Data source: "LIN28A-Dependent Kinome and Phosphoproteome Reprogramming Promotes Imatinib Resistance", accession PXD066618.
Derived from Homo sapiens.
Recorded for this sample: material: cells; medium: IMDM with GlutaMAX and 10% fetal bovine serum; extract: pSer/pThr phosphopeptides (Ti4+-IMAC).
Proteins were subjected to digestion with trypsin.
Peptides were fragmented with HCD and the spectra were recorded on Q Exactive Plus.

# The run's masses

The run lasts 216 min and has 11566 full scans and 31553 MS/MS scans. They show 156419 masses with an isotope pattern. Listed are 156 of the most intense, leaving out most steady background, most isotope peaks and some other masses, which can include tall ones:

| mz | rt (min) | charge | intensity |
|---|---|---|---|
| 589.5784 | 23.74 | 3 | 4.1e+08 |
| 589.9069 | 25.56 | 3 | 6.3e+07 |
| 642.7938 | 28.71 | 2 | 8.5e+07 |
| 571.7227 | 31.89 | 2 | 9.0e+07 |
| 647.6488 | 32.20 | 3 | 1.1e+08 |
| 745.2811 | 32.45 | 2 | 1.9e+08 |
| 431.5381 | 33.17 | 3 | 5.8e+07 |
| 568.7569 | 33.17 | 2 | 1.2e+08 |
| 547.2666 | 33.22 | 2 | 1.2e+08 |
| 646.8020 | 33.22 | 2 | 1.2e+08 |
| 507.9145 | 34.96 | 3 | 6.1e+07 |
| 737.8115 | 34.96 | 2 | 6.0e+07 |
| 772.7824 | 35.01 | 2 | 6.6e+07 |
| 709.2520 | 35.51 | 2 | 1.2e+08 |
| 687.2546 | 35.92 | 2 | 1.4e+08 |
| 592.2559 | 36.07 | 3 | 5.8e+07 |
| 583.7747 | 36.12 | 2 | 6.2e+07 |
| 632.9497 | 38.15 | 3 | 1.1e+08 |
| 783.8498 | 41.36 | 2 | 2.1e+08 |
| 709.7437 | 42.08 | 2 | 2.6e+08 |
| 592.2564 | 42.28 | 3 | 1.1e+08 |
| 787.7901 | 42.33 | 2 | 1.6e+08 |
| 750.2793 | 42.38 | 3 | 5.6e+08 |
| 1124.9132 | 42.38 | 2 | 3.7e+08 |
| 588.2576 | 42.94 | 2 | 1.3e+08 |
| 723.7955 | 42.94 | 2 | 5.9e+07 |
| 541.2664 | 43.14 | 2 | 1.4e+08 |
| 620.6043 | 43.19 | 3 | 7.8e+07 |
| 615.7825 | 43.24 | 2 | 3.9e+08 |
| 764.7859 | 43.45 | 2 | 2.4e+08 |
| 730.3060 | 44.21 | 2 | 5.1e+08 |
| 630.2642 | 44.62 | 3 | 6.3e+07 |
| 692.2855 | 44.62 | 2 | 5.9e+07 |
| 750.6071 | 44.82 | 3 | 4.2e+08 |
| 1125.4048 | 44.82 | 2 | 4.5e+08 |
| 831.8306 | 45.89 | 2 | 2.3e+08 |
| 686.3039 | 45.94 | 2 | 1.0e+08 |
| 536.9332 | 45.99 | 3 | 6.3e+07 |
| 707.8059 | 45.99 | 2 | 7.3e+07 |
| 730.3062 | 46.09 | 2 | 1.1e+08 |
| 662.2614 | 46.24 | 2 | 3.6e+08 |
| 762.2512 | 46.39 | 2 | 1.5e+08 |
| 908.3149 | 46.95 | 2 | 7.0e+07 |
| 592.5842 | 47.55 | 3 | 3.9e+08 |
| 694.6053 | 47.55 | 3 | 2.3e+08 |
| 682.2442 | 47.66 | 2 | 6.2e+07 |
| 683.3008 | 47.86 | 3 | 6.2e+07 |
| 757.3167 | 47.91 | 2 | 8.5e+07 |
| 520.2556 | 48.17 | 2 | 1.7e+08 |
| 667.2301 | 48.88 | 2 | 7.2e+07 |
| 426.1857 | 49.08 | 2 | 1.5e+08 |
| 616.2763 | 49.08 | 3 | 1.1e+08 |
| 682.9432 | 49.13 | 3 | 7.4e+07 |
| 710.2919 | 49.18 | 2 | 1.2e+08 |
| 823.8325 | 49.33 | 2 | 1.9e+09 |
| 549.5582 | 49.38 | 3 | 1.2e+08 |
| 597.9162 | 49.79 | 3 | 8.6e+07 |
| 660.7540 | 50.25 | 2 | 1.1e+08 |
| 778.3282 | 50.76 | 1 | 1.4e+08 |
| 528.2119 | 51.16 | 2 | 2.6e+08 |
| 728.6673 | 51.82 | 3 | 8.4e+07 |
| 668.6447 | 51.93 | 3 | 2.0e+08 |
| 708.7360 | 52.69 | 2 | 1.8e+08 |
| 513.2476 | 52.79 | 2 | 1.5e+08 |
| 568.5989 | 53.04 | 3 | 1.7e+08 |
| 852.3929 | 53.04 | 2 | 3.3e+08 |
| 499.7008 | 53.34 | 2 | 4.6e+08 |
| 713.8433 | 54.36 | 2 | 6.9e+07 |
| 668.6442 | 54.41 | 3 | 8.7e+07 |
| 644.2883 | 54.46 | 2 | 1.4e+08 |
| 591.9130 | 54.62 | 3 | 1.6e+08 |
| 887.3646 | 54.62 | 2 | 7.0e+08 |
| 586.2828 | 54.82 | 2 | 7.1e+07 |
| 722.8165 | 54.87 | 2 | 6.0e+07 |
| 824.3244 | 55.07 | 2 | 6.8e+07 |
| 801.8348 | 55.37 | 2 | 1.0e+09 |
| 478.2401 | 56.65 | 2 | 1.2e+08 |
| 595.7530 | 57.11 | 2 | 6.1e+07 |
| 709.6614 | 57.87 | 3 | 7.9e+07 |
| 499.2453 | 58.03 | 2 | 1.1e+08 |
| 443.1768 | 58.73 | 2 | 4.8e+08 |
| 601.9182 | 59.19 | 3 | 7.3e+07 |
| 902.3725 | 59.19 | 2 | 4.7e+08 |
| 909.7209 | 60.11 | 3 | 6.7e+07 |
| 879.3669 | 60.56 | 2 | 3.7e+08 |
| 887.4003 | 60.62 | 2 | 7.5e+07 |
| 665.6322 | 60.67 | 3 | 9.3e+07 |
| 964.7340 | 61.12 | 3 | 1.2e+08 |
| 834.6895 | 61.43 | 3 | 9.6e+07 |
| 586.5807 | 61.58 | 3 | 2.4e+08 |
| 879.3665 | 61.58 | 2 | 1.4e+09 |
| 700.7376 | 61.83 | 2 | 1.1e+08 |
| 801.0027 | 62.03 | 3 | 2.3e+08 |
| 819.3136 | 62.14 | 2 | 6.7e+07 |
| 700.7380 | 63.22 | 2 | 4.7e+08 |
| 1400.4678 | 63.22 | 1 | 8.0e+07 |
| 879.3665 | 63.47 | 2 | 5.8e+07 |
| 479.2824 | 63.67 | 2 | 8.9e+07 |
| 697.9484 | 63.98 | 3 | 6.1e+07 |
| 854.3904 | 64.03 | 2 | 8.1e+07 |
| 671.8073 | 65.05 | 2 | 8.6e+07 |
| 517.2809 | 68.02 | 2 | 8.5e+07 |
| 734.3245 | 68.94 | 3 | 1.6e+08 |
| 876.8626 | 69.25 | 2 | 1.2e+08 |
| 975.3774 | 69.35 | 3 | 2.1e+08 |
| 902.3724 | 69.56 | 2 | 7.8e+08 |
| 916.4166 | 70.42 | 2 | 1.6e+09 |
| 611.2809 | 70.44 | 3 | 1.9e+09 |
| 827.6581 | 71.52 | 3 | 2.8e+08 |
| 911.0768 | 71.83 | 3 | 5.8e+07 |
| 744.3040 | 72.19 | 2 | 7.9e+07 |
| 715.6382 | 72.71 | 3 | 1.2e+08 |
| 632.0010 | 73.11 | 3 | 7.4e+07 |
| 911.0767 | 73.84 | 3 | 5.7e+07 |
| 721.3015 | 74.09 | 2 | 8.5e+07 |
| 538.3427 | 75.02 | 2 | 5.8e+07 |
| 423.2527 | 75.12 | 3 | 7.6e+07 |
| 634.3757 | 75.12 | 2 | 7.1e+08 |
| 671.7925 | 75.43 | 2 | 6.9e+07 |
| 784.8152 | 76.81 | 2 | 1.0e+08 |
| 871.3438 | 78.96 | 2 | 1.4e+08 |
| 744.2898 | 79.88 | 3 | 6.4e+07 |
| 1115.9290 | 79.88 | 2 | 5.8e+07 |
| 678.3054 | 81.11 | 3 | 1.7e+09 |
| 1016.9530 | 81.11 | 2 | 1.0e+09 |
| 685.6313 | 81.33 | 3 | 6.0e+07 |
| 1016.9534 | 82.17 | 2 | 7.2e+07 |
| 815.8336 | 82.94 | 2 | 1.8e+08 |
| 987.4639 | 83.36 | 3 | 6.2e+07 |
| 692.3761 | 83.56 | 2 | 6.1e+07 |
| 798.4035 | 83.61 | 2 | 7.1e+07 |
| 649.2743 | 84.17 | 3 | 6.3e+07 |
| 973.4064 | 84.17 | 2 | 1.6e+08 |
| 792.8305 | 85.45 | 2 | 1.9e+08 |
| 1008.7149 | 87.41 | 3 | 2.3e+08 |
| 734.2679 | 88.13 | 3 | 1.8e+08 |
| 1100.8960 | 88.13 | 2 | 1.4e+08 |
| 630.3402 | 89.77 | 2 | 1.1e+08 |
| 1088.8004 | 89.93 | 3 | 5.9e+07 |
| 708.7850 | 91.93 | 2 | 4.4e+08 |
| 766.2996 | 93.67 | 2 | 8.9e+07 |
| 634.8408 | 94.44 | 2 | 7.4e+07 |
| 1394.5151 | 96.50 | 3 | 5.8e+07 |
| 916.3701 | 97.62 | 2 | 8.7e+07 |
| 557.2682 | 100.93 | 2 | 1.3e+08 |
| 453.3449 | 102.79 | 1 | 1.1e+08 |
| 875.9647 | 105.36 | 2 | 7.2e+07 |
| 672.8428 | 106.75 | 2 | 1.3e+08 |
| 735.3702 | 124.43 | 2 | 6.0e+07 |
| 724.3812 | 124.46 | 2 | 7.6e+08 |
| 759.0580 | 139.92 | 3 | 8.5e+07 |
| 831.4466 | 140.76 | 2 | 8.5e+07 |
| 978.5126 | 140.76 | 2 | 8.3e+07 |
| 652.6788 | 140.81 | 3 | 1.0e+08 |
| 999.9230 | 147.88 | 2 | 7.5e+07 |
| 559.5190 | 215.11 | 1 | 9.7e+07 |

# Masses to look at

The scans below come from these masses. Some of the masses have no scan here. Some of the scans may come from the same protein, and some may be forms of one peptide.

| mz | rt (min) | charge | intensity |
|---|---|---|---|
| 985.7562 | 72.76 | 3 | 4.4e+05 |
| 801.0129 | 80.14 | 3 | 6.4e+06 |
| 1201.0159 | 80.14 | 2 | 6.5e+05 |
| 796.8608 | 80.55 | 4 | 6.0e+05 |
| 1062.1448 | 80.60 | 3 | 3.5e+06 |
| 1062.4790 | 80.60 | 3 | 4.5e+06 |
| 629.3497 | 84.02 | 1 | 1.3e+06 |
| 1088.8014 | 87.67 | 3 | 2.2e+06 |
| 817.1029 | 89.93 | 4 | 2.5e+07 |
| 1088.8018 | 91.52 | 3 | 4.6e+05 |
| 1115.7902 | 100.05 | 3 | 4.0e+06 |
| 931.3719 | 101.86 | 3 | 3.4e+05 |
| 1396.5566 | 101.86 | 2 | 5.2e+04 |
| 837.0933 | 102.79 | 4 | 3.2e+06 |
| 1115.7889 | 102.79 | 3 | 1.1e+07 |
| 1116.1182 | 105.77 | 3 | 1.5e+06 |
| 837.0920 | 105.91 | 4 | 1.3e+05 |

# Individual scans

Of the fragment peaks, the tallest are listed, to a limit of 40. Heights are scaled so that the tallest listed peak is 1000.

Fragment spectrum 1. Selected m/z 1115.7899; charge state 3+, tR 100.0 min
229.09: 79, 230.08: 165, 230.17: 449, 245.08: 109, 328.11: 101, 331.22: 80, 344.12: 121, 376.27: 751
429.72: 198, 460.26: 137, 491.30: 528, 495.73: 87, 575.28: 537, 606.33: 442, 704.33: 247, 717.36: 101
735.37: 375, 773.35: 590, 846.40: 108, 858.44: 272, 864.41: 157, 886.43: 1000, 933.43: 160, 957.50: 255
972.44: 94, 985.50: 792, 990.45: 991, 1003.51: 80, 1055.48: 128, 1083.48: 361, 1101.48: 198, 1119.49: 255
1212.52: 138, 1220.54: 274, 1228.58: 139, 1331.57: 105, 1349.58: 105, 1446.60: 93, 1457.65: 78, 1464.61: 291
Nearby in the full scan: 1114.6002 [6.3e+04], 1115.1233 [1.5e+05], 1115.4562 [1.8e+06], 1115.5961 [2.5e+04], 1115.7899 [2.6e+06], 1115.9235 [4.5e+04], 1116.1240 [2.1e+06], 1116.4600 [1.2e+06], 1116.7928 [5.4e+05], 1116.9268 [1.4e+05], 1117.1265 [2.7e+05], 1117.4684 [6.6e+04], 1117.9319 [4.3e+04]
What each peak is: y1 +K[TMT6plex] at 376.27, y2 +D at 491.30, y3 +D at 606.33, y4 +E at 735.37, y5 +E at 864.41, b1 +[TMT6plex]-T at 331.22, b2 +E at 460.26, b3 +D at 575.28, b4 +E at 704.33, b7 +S[Phospho]LV at 1083.48, b8 +E at 1212.52, y4-H2O at 717.36, y5-H2O at 846.40, y6-H3PO4 at 933.43, y7-H3PO4 at 990.45, y7-H3PO4 2+ at 495.73, y8-H3PO4 at 1119.49, y9-H3PO4 at 1220.54, y10-H3PO4 at 1349.58, y11-H3PO4 at 1464.61, b5-H3PO4 at 773.35, b6-H3PO4 at 886.43, b7-H3PO4 at 985.50, b9-H3PO4 at 1228.58, b11-H3PO4 at 1457.65, a7 at 1055.48, internal NN at 229.09, internal ND at 230.08, internal ED at 245.08, internal NND at 344.12, whole tag at 230.17
Best candidate: [TMT6plex]-TEDES[Phospho]LVENNDNIDETEGS[Phospho]EEDDK[TMT6plex] picked at isotope +1 (secure, 99%)

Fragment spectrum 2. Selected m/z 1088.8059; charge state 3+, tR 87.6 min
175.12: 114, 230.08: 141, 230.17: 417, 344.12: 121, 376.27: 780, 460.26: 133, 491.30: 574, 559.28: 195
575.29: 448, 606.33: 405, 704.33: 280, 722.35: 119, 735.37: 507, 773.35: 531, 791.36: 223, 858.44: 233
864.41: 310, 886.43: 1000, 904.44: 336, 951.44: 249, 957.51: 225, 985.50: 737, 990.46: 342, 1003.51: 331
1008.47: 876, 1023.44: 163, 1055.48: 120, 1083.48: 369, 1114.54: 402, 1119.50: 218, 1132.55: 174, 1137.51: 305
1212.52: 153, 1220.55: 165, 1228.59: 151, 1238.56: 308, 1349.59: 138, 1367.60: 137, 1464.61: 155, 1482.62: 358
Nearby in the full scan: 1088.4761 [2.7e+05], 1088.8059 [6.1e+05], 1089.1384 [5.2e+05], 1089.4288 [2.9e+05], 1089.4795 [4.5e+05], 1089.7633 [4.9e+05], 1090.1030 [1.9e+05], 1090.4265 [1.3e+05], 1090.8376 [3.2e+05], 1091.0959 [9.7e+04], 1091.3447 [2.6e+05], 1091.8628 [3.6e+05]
What each peak is: y1 +K[TMT6plex] at 376.27, y2 +D at 491.30, y3 +D at 606.33, y4 +E at 735.37, y5 +E at 864.41, y6 +S at 951.44, y7 +G at 1008.47, y8 +E at 1137.51, y9 +T at 1238.56, y10 +E at 1367.60, y11 +D at 1482.62, b2 +[TMT6plex]-TE at 460.26, b3 +D at 575.29, b4 +E at 704.33, b7 +S[Phospho]LV at 1083.48, b8 +E at 1212.52, y7-H2O at 990.46, y8-H2O at 1119.50, y9-H2O at 1220.55, y10-H2O at 1349.59, y11-H2O at 1464.61, b5-H3PO4 at 773.35, b6-H3PO4 at 886.43, b7-H3PO4 at 985.50, b8-H3PO4 at 1114.54, b9-H3PO4 at 1228.59, a7 at 1055.48, internal ND at 230.08, internal NND at 344.12, whole tag at 230.17
Best candidate: [TMT6plex]-TEDES[Phospho]LVENNDNIDETEGSEEDDK[TMT6plex] (probable, 90%)

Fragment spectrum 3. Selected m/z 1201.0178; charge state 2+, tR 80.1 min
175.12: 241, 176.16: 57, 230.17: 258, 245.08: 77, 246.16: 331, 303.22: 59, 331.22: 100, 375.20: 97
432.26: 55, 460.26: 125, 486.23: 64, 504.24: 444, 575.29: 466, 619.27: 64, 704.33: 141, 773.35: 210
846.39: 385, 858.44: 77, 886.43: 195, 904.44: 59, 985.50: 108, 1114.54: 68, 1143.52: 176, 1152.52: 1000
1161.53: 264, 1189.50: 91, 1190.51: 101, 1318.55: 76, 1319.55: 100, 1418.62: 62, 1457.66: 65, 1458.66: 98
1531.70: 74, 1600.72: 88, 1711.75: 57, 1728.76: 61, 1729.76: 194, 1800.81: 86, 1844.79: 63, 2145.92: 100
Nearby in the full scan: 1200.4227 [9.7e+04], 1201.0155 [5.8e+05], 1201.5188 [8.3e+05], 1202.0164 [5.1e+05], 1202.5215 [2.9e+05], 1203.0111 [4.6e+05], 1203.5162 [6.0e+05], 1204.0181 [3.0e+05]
What each peak is: y1 +R at 175.12, y2 +A at 246.16, y3 +E at 375.20, y4 +E at 504.24, y5 +D at 619.27, y7 +NI at 846.39, y10 +NND at 1189.50, y11 +E at 1318.55, b1 +[TMT6plex]-T at 331.22, b2 +E at 460.26, b3 +D at 575.29, b4 +E at 704.33, y4-H2O at 486.23, y15-H3PO4 at 1728.76, b5-H3PO4 at 773.35, b6-H3PO4 at 886.43, b7-H3PO4 at 985.50, b8-H3PO4 at 1114.54, b11-H3PO4 at 1457.66, a1 at 303.22, a2 at 432.26, internal ED at 245.08, whole tag at 230.17, y10 isotope at 1190.51, y11 isotope at 1319.55, b11-H3PO4 isotope at 1458.66
Best candidate: [TMT6plex]-TEDES[Phospho]LVENNDNIDEEAR (secure, 99%)

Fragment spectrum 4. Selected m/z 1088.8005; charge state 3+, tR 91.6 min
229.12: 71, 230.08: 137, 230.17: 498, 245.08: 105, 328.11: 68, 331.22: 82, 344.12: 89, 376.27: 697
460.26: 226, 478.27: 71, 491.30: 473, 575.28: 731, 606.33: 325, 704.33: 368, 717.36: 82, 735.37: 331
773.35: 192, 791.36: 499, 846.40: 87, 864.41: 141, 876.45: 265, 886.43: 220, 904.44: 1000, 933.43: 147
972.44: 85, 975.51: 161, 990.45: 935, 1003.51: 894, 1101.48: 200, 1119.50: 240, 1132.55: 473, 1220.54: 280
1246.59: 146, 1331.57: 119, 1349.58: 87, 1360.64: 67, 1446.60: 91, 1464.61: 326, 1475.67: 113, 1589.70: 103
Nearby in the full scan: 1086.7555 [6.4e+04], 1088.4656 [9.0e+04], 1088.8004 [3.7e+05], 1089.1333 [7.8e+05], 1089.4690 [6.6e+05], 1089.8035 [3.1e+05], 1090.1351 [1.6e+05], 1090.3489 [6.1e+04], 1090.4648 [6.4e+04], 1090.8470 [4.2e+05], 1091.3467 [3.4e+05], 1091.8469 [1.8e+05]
Same precursor as scan 2, but 4 min later. A modification may sit on another residue here, which would move the fragments between the two sites. Shared peaks include scan 2's b2, b3, b4, y1, y2, y3, y4 and y5.
What each peak is: y1 +K[TMT6plex] at 376.27, y2 +D at 491.30, y3 +D at 606.33, y4 +E at 735.37, y5 +E at 864.41, b1 +[TMT6plex]-T at 331.22, b2 +E at 460.26, b3 +D at 575.28, b4 +E at 704.33, b5 +S at 791.36, b6 +L at 904.44, b7 +V at 1003.51, b8 +E at 1132.55, b9 +N at 1246.59, b10 +N at 1360.64, b11 +D at 1475.67, b12 +N at 1589.70, y4-H2O at 717.36, y5-H2O at 846.40, y6-H3PO4 at 933.43, y7-H3PO4 at 990.45, y8-H3PO4 at 1119.50, y9-H3PO4 at 1220.54, y10-H3PO4 at 1349.58, y11-H3PO4 at 1464.61, b5-H2O at 773.35, b6-H2O at 886.43, a6 at 876.45, a7 at 975.51, internal VE at 229.12, internal ND at 230.08, internal ED at 245.08, internal NND at 344.12, whole tag at 230.17
Best candidate: [TMT6plex]-TEDESLVENNDNIDETEGS[Phospho]EEDDK[TMT6plex] (secure, 99%)

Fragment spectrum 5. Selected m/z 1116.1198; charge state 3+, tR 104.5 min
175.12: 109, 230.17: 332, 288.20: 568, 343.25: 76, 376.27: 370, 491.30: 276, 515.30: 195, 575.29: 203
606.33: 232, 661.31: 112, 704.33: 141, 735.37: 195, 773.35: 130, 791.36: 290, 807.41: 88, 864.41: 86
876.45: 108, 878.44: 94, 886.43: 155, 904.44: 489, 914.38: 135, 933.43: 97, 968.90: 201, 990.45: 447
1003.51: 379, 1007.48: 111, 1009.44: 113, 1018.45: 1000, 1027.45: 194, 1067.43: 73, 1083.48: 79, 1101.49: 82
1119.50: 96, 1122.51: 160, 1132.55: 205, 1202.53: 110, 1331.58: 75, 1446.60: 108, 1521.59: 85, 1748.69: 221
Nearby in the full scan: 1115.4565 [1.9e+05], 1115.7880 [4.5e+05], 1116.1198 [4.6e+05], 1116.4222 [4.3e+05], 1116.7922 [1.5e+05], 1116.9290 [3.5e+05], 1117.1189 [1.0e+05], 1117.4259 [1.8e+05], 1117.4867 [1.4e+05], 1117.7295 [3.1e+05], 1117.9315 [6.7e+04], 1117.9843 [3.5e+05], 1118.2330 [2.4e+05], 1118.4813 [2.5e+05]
What each peak is: y1 +K[TMT6plex] at 376.27, y2 +D at 491.30, y3 +D at 606.33, y4 +E at 735.37, y5 +E at 864.41, b3 +[TMT6plex]-TED at 575.29, b4 +E at 704.33, b5 +S at 791.36, b6 +L at 904.44, b7 +V at 1003.51, b8 +E at 1132.55, y6-H3PO4 at 933.43, y7-H3PO4 at 990.45, y8-H3PO4 at 1119.50, b5-H2O at 773.35, b6-H2O at 886.43, a6 at 876.45, whole tag at 230.17
Best candidate: [TMT6plex]-TEDESLVENN[Deamidated]DNIDET[Phospho]EGS[Phospho]EEDDK[TMT6plex] picked at isotope +1 (outside chance, 30%); [TMT6plex]-TEDESLVENNDN[Deamidated]IDET[Phospho]EGS[Phospho]EEDDK[TMT6plex] picked at isotope +1 (outside chance, 30%); [TMT6plex]-TEDESLVEN[Deamidated]NDNIDET[Phospho]EGS[Phospho]EEDDK[TMT6plex] picked at isotope +1 (outside chance, 20%); [TMT6plex]-TEDESLVENNDNIDET[Phospho]EGS[Phospho]EEDDK[TMT6plex] picked at isotope +2 (outside chance, 10%)
Deamidation and a 13C precursor both add about 1 Da.

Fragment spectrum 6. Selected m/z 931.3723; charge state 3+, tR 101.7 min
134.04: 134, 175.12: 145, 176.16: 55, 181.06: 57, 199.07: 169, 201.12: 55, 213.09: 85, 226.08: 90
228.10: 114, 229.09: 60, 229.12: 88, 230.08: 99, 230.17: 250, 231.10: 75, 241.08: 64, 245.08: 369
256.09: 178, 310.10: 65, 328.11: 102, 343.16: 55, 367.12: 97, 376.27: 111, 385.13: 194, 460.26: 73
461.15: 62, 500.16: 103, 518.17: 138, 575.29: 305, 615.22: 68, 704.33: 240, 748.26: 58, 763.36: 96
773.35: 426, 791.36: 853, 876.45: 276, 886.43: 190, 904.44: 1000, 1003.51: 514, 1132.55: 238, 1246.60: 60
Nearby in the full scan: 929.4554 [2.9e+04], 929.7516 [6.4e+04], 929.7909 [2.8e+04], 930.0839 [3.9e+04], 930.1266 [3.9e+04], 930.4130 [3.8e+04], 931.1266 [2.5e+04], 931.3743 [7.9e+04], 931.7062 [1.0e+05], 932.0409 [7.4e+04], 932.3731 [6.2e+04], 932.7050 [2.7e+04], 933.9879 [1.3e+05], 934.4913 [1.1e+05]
Compared with scan 4, the neutral mass is about 472.28 Da lighter. Recurring here: scan 4's b2, b3, b4, b5, b6, b7, b8 and b9. Moved by the same mass: scan 4's y3 to 134.04 (y1 here).
What each peak is: y1 +D at 134.04, b2 +[TMT6plex]-TE at 460.26, b3 +D at 575.29, b4 +E at 704.33, b5 +S at 791.36, b6 +L at 904.44, b7 +V at 1003.51, b8 +E at 1132.55, b9 +N at 1246.60, y2-H2O at 245.08, y4-H3PO4 at 461.15, y5-H3PO4 at 518.17, y7-H3PO4 at 748.26, b5-H2O at 773.35, b6-H2O at 886.43, a5 at 763.36, a6 at 876.45, internal SL at 201.12, internal ET-H2O at 213.09, internal NN at 229.09, internal VE at 229.12, internal ND at 230.08, internal ET at 231.10, internal VEN at 343.16, whole tag at 230.17
Best candidate: [TMT6plex]-TEDESLVENNDNIDETEGS[Phospho]EED (probable, 95%)

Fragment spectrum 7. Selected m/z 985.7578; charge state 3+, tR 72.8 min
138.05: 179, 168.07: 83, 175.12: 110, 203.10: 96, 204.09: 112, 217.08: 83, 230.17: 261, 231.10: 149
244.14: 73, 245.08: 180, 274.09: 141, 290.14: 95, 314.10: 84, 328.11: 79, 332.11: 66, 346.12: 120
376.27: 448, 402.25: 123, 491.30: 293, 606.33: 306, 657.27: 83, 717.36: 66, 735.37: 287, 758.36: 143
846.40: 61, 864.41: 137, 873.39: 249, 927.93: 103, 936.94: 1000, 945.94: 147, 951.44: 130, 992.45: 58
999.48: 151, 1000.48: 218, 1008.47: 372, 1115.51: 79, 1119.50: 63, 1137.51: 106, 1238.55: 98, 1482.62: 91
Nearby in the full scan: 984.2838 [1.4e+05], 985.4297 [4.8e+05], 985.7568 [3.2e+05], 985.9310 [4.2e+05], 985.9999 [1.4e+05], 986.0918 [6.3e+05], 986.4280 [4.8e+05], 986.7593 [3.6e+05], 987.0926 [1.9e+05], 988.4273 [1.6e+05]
Compared with scan 4, the neutral mass is about 309.13 Da lighter. Shared peaks include scan 4's y1, y2, y3, y4 and y5.
What each peak is: y1 +K[TMT6plex] at 376.27, y2 +D at 491.30, y3 +D at 606.33, y4 +E at 735.37, y5 +E at 864.41, y6 +S at 951.44, y7 +G at 1008.47, y8 +E at 1137.51, y9 +T at 1238.55, y11 +DE at 1482.62, b2 +TE at 231.10, b3 +D at 346.12, y4-H2O at 717.36, y5-H2O at 846.40, y8-H2O at 1119.50, b3-H2O at 328.11, b6-H2O at 657.27, a2 at 203.10, internal ES at 217.08, internal ED at 245.08, internal DES-H2O at 314.10, internal DES at 332.11, whole tag at 230.17
Best candidate: TEDESLVENNDNIDETEGSEEDDK[TMT6plex] (secure, 99%)

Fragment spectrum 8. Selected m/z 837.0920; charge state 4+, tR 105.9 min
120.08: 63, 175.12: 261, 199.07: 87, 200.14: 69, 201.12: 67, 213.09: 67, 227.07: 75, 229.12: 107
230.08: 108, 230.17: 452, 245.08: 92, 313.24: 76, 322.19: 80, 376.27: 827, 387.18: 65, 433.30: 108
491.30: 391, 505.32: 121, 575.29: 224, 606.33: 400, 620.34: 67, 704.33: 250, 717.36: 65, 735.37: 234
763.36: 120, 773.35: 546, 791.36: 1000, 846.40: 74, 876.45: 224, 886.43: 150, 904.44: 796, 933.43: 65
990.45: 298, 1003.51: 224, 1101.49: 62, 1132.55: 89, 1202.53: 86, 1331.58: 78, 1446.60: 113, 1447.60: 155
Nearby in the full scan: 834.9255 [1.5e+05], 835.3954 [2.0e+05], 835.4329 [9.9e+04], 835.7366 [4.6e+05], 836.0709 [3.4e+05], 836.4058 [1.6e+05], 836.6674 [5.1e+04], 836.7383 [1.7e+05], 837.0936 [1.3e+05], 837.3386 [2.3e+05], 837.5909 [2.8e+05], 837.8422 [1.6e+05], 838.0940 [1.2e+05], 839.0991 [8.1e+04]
What each peak is: y1 +K[TMT6plex] at 376.27, y2 +D at 491.30, y3 +D at 606.33, y4 +E at 735.37, b3 +[TMT6plex]-TED at 575.29, b4 +E at 704.33, b5 +S at 791.36, b6 +L at 904.44, b7 +V at 1003.51, b8 +E at 1132.55, y4-H2O at 717.36, y5-H2O at 846.40, y6-H3PO4 at 933.43, y7-H3PO4 at 990.45, b5-H2O at 773.35, b6-H2O at 886.43, a5 at 763.36, a6 at 876.45, internal SL at 201.12, internal ED-H2O at 227.07, internal VE at 229.12, internal ND at 230.08, internal ED at 245.08, whole tag at 230.17
Best candidate: [TMT6plex]-TEDESLVENNDNIDET[Phospho]EGS[Phospho]EEDDK[TMT6plex] picked at isotope +1 (uncertain, 55%); [TMT6plex]-TEDESLVENN[Deamidated]DNIDET[Phospho]EGS[Phospho]EEDDK[TMT6plex] (outside chance, 15%); [TMT6plex]-TEDESLVENNDN[Deamidated]IDET[Phospho]EGS[Phospho]EEDDK[TMT6plex] (outside chance, 15%); [TMT6plex]-TEDESLVEN[Deamidated]NDNIDET[Phospho]EGS[Phospho]EEDDK[TMT6plex] (outside chance, 15%)
Deamidation and a 13C precursor both add about 1 Da.

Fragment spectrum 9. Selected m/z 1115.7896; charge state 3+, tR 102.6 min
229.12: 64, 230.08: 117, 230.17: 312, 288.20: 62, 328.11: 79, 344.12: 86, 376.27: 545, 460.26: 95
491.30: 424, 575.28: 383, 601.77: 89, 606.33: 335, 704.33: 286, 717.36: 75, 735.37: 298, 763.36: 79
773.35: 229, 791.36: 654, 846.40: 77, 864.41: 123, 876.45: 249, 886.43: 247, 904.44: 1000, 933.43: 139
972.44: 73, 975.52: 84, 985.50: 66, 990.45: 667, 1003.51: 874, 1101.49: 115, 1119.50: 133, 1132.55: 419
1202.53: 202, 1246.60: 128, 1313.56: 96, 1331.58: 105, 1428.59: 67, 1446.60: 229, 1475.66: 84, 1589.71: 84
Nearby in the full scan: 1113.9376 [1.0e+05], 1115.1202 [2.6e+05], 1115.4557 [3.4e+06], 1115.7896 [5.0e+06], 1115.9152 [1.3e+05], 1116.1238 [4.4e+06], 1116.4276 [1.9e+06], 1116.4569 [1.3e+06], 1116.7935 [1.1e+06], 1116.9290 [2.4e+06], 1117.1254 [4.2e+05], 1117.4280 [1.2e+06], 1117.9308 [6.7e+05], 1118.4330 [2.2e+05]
What each peak is: y1 +K[TMT6plex] at 376.27, y2 +D at 491.30, y3 +D at 606.33, y4 +E at 735.37, y5 +E at 864.41, b2 +[TMT6plex]-TE at 460.26, b3 +D at 575.28, b4 +E at 704.33, b5 +S at 791.36, b6 +L at 904.44, b7 +V at 1003.51, b8 +E at 1132.55, b9 +N at 1246.60, b11 +ND at 1475.66, b12 +N at 1589.71, y4-H2O at 717.36, y5-H2O at 846.40, y6-H3PO4 at 933.43, y7-H3PO4 at 990.45, y8-H3PO4 at 1119.50, b5-H2O at 773.35, b6-H2O at 886.43, b7-H2O at 985.50, a5 at 763.36, a6 at 876.45, a7 at 975.52, internal VE at 229.12, internal ND at 230.08, internal NND at 344.12, whole tag at 230.17
Best candidate: [TMT6plex]-TEDESLVENNDNIDET[Phospho]EGS[Phospho]EEDDK[TMT6plex] picked at isotope +1 (secure, 99%)

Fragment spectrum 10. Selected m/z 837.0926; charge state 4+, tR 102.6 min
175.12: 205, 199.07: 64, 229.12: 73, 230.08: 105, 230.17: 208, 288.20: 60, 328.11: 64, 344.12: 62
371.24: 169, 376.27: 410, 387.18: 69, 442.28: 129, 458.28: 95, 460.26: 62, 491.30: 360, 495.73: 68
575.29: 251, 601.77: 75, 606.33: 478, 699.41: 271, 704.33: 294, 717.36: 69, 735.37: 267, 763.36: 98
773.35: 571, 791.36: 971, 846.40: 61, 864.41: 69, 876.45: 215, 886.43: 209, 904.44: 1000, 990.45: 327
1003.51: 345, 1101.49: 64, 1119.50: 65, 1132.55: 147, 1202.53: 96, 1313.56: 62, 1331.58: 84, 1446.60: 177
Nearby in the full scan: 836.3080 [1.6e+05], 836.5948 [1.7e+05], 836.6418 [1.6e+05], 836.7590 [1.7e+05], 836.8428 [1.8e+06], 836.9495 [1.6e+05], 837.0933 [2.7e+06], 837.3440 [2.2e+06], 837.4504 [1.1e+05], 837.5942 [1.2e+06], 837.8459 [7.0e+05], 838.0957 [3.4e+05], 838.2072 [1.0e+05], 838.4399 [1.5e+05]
What each peak is: y1 +K[TMT6plex] at 376.27, y2 +D at 491.30, y3 +D at 606.33, y4 +E at 735.37, y5 +E at 864.41, b2 +[TMT6plex]-TE at 460.26, b3 +D at 575.29, b4 +E at 704.33, b5 +S at 791.36, b6 +L at 904.44, b7 +V at 1003.51, b8 +E at 1132.55, y4-H2O at 717.36, y5-H2O at 846.40, y7-H3PO4 at 990.45, y7-H3PO4 2+ at 495.73, y8-H3PO4 at 1119.50, b5-H2O at 773.35, b6-H2O at 886.43, a5 at 763.36, a6 at 876.45, internal VE at 229.12, internal ND at 230.08, internal NND at 344.12, whole tag at 230.17
Best candidate: [TMT6plex]-TEDESLVENNDNIDET[Phospho]EGS[Phospho]EEDDK[TMT6plex] picked at isotope +1 (favoured, 80%); [TMT6plex]-TEDESLVENNDN[Deamidated]IDET[Phospho]EGS[Phospho]EEDDK[TMT6plex] (outside chance, 5%); [TMT6plex]-TEDESLVENN[Deamidated]DNIDET[Phospho]EGS[Phospho]EEDDK[TMT6plex] (outside chance, 5%)
Deamidation and a 13C precursor both add about 1 Da.

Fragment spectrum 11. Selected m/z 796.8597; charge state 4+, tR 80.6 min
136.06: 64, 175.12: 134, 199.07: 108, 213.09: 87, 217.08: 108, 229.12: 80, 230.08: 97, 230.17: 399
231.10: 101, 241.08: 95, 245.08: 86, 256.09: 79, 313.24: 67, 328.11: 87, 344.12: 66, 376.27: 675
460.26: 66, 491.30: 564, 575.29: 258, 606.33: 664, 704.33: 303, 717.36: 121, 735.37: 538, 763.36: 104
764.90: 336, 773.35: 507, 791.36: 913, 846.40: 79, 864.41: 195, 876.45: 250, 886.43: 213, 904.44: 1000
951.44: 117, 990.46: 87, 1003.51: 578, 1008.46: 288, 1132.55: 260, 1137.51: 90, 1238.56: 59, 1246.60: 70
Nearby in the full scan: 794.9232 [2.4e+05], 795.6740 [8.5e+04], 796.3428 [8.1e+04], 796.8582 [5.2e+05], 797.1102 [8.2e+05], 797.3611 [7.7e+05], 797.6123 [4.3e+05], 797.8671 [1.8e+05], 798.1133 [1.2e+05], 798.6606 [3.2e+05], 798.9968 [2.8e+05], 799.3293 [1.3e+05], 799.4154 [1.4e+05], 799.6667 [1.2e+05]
Compared with scan 7, the neutral mass is about 229.16 Da heavier. Recurring here: that scan's y2, y3, y4, y5, y6, y7, y8 and y9. Shifted by that mass: that scan's b2 to 460.26, b3 to 575.29.
What each peak is: y1 +K[TMT6plex] at 376.27, y2 +D at 491.30, y3 +D at 606.33, y4 +E at 735.37, y5 +E at 864.41, y6 +S at 951.44, y7 +G at 1008.46, y8 +E at 1137.51, y9 +T at 1238.56, b2 +[TMT6plex]-TE at 460.26, b3 +D at 575.29, b4 +E at 704.33, b5 +S at 791.36, b6 +L at 904.44, b7 +V at 1003.51, b8 +E at 1132.55, b9 +N at 1246.60, y4-H2O at 717.36, y5-H2O at 846.40, y7-H2O at 990.46, b5-H2O at 773.35, b6-H2O at 886.43, a5 at 763.36, a6 at 876.45, internal ES-H2O at 199.07, internal ET-H2O at 213.09, internal ES at 217.08, internal VE at 229.12, internal ND at 230.08, internal ET at 231.10, internal ED at 245.08, internal NND at 344.12, whole tag at 230.17
Best candidate: [TMT6plex]-TEDESLVENNDNIDETEGSEEDDK[TMT6plex] (secure, 99%)

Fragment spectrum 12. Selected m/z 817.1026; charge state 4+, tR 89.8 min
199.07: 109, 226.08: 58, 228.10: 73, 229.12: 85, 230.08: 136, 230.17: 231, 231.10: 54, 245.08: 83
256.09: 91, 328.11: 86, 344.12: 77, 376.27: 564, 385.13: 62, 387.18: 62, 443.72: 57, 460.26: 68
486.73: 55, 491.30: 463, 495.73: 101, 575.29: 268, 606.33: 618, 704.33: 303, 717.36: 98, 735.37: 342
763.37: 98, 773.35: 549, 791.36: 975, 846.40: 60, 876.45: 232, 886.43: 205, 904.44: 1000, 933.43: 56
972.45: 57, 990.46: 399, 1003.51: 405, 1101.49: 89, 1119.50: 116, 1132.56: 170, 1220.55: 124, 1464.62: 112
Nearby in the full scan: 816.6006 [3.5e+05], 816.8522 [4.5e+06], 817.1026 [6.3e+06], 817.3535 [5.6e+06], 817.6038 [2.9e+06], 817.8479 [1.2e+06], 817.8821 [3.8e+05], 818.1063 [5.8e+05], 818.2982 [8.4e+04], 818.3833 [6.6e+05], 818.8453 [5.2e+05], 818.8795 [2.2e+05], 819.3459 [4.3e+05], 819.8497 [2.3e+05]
What each peak is: y1 +K[TMT6plex] at 376.27, y2 +D at 491.30, y3 +D at 606.33, y4 +E at 735.37, b2 +[TMT6plex]-TE at 460.26, b3 +D at 575.29, b4 +E at 704.33, b5 +S at 791.36, b6 +L at 904.44, b7 +V at 1003.51, b8 +E at 1132.56, y4-H2O at 717.36, y5-H2O at 846.40, y6-H3PO4 at 933.43, y7-H3PO4 at 990.46, y7-H3PO4 2+ at 495.73, y8-H3PO4 at 1119.50, y9-H3PO4 at 1220.55, y11-H3PO4 at 1464.62, b5-H2O at 773.35, b6-H2O at 886.43, a5 at 763.37, a6 at 876.45, internal VE at 229.12, internal ND at 230.08, internal ET at 231.10, internal ED at 245.08, internal NND at 344.12, whole tag at 230.17
Best candidate: [TMT6plex]-TEDESLVENNDNIDETEGS[Phospho]EEDDK[TMT6plex] picked at isotope +1 (secure, 99%)

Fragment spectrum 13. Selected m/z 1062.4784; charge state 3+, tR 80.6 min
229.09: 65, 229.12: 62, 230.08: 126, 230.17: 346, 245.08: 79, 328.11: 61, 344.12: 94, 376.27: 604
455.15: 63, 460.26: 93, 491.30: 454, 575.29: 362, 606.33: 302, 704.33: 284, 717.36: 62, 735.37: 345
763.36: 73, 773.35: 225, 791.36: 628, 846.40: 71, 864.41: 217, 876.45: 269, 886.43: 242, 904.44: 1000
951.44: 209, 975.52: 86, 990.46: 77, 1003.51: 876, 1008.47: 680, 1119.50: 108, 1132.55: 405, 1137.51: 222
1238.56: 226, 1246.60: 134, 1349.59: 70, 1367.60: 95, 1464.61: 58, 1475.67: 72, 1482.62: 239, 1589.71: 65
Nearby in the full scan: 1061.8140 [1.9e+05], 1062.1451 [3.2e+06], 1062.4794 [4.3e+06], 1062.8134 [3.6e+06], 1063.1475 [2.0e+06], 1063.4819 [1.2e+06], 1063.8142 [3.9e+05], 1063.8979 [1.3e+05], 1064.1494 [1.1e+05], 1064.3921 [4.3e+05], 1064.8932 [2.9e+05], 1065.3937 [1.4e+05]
What each peak is: y1 +K[TMT6plex] at 376.27, y2 +D at 491.30, y3 +D at 606.33, y4 +E at 735.37, y5 +E at 864.41, y6 +S at 951.44, y7 +G at 1008.47, y8 +E at 1137.51, y9 +T at 1238.56, y10 +E at 1367.60, y11 +D at 1482.62, b2 +[TMT6plex]-TE at 460.26, b3 +D at 575.29, b4 +E at 704.33, b5 +S at 791.36, b6 +L at 904.44, b7 +V at 1003.51, b8 +E at 1132.55, b9 +N at 1246.60, b11 +ND at 1475.67, b12 +N at 1589.71, y4-H2O at 717.36, y5-H2O at 846.40, y7-H2O at 990.46, y8-H2O at 1119.50, y10-H2O at 1349.59, y11-H2O at 1464.61, b5-H2O at 773.35, b6-H2O at 886.43, a5 at 763.36, a6 at 876.45, a7 at 975.52, internal NN at 229.09, internal VE at 229.12, internal ND at 230.08, internal ED at 245.08, internal NND at 344.12, whole tag at 230.17
Best candidate: [TMT6plex]-TEDESLVENNDNIDETEGSEEDDK[TMT6plex] picked at isotope +1 (secure, 99%)

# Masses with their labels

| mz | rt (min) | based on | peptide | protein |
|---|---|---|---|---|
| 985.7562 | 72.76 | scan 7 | TEDESLVENNDNIDETEGSEEDDK[TMT6plex] | a variant or close relative of NASP |
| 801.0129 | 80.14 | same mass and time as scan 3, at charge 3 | [TMT6plex]-TEDES[Phospho]LVENNDNIDEEAR | NASP |
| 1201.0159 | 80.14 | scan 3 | [TMT6plex]-TEDES[Phospho]LVENNDNIDEEAR | NASP |
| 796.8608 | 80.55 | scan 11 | [TMT6plex]-TEDESLVENNDNIDETEGSEEDDK[TMT6plex] | a variant or close relative of NASP |
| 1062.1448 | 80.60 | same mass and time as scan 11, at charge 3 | [TMT6plex]-TEDESLVENNDNIDETEGSEEDDK[TMT6plex] | a variant or close relative of NASP |
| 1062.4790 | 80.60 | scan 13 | [TMT6plex]-TEDESLVENNDNIDETEGSEEDDK[TMT6plex] picked at isotope +1 | a variant or close relative of NASP |
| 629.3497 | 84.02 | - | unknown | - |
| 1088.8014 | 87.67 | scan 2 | [TMT6plex]-TEDES[Phospho]LVENNDNIDETEGSEEDDK[TMT6plex] | a variant or close relative of NASP |
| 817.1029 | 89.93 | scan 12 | [TMT6plex]-TEDESLVENNDNIDETEGS[Phospho]EEDDK[TMT6plex] picked at isotope +1 | a variant or close relative of NASP |
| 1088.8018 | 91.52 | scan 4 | [TMT6plex]-TEDESLVENNDNIDETEGS[Phospho]EEDDK[TMT6plex] | a variant or close relative of NASP |
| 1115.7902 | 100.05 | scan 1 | [TMT6plex]-TEDES[Phospho]LVENNDNIDETEGS[Phospho]EEDDK[TMT6plex] picked at isotope +1 | a variant or close relative of NASP |
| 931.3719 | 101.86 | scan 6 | [TMT6plex]-TEDESLVENNDNIDETEGS[Phospho]EED | a variant or close relative of NASP |
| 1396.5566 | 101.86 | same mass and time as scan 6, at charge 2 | [TMT6plex]-TEDESLVENNDNIDETEGS[Phospho]EED | a variant or close relative of NASP |
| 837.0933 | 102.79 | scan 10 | [TMT6plex]-TEDESLVENNDNIDET[Phospho]EGS[Phospho]EEDDK[TMT6plex] picked at isotope +1 (uncertain) | a variant or close relative of NASP |
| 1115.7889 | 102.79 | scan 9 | [TMT6plex]-TEDESLVENNDNIDET[Phospho]EGS[Phospho]EEDDK[TMT6plex] picked at isotope +1 | a variant or close relative of NASP |
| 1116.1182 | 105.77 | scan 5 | [TMT6plex]-TEDESLVENN[Deamidated]DNIDET[Phospho]EGS[Phospho]EEDDK[TMT6plex] picked at isotope +1 (uncertain) | a variant or close relative of NASP |
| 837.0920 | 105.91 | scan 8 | [TMT6plex]-TEDESLVENNDNIDET[Phospho]EGS[Phospho]EEDDK[TMT6plex] picked at isotope +1 (uncertain) | a variant or close relative of NASP |

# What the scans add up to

- Scans 1, 2, 3, 4, 5, 6, 7, 8, 9, 10, 11, 12 and 13: 3 peptides of Nuclear autoantigenic sperm protein (NASP, P49321) or of its close relatives.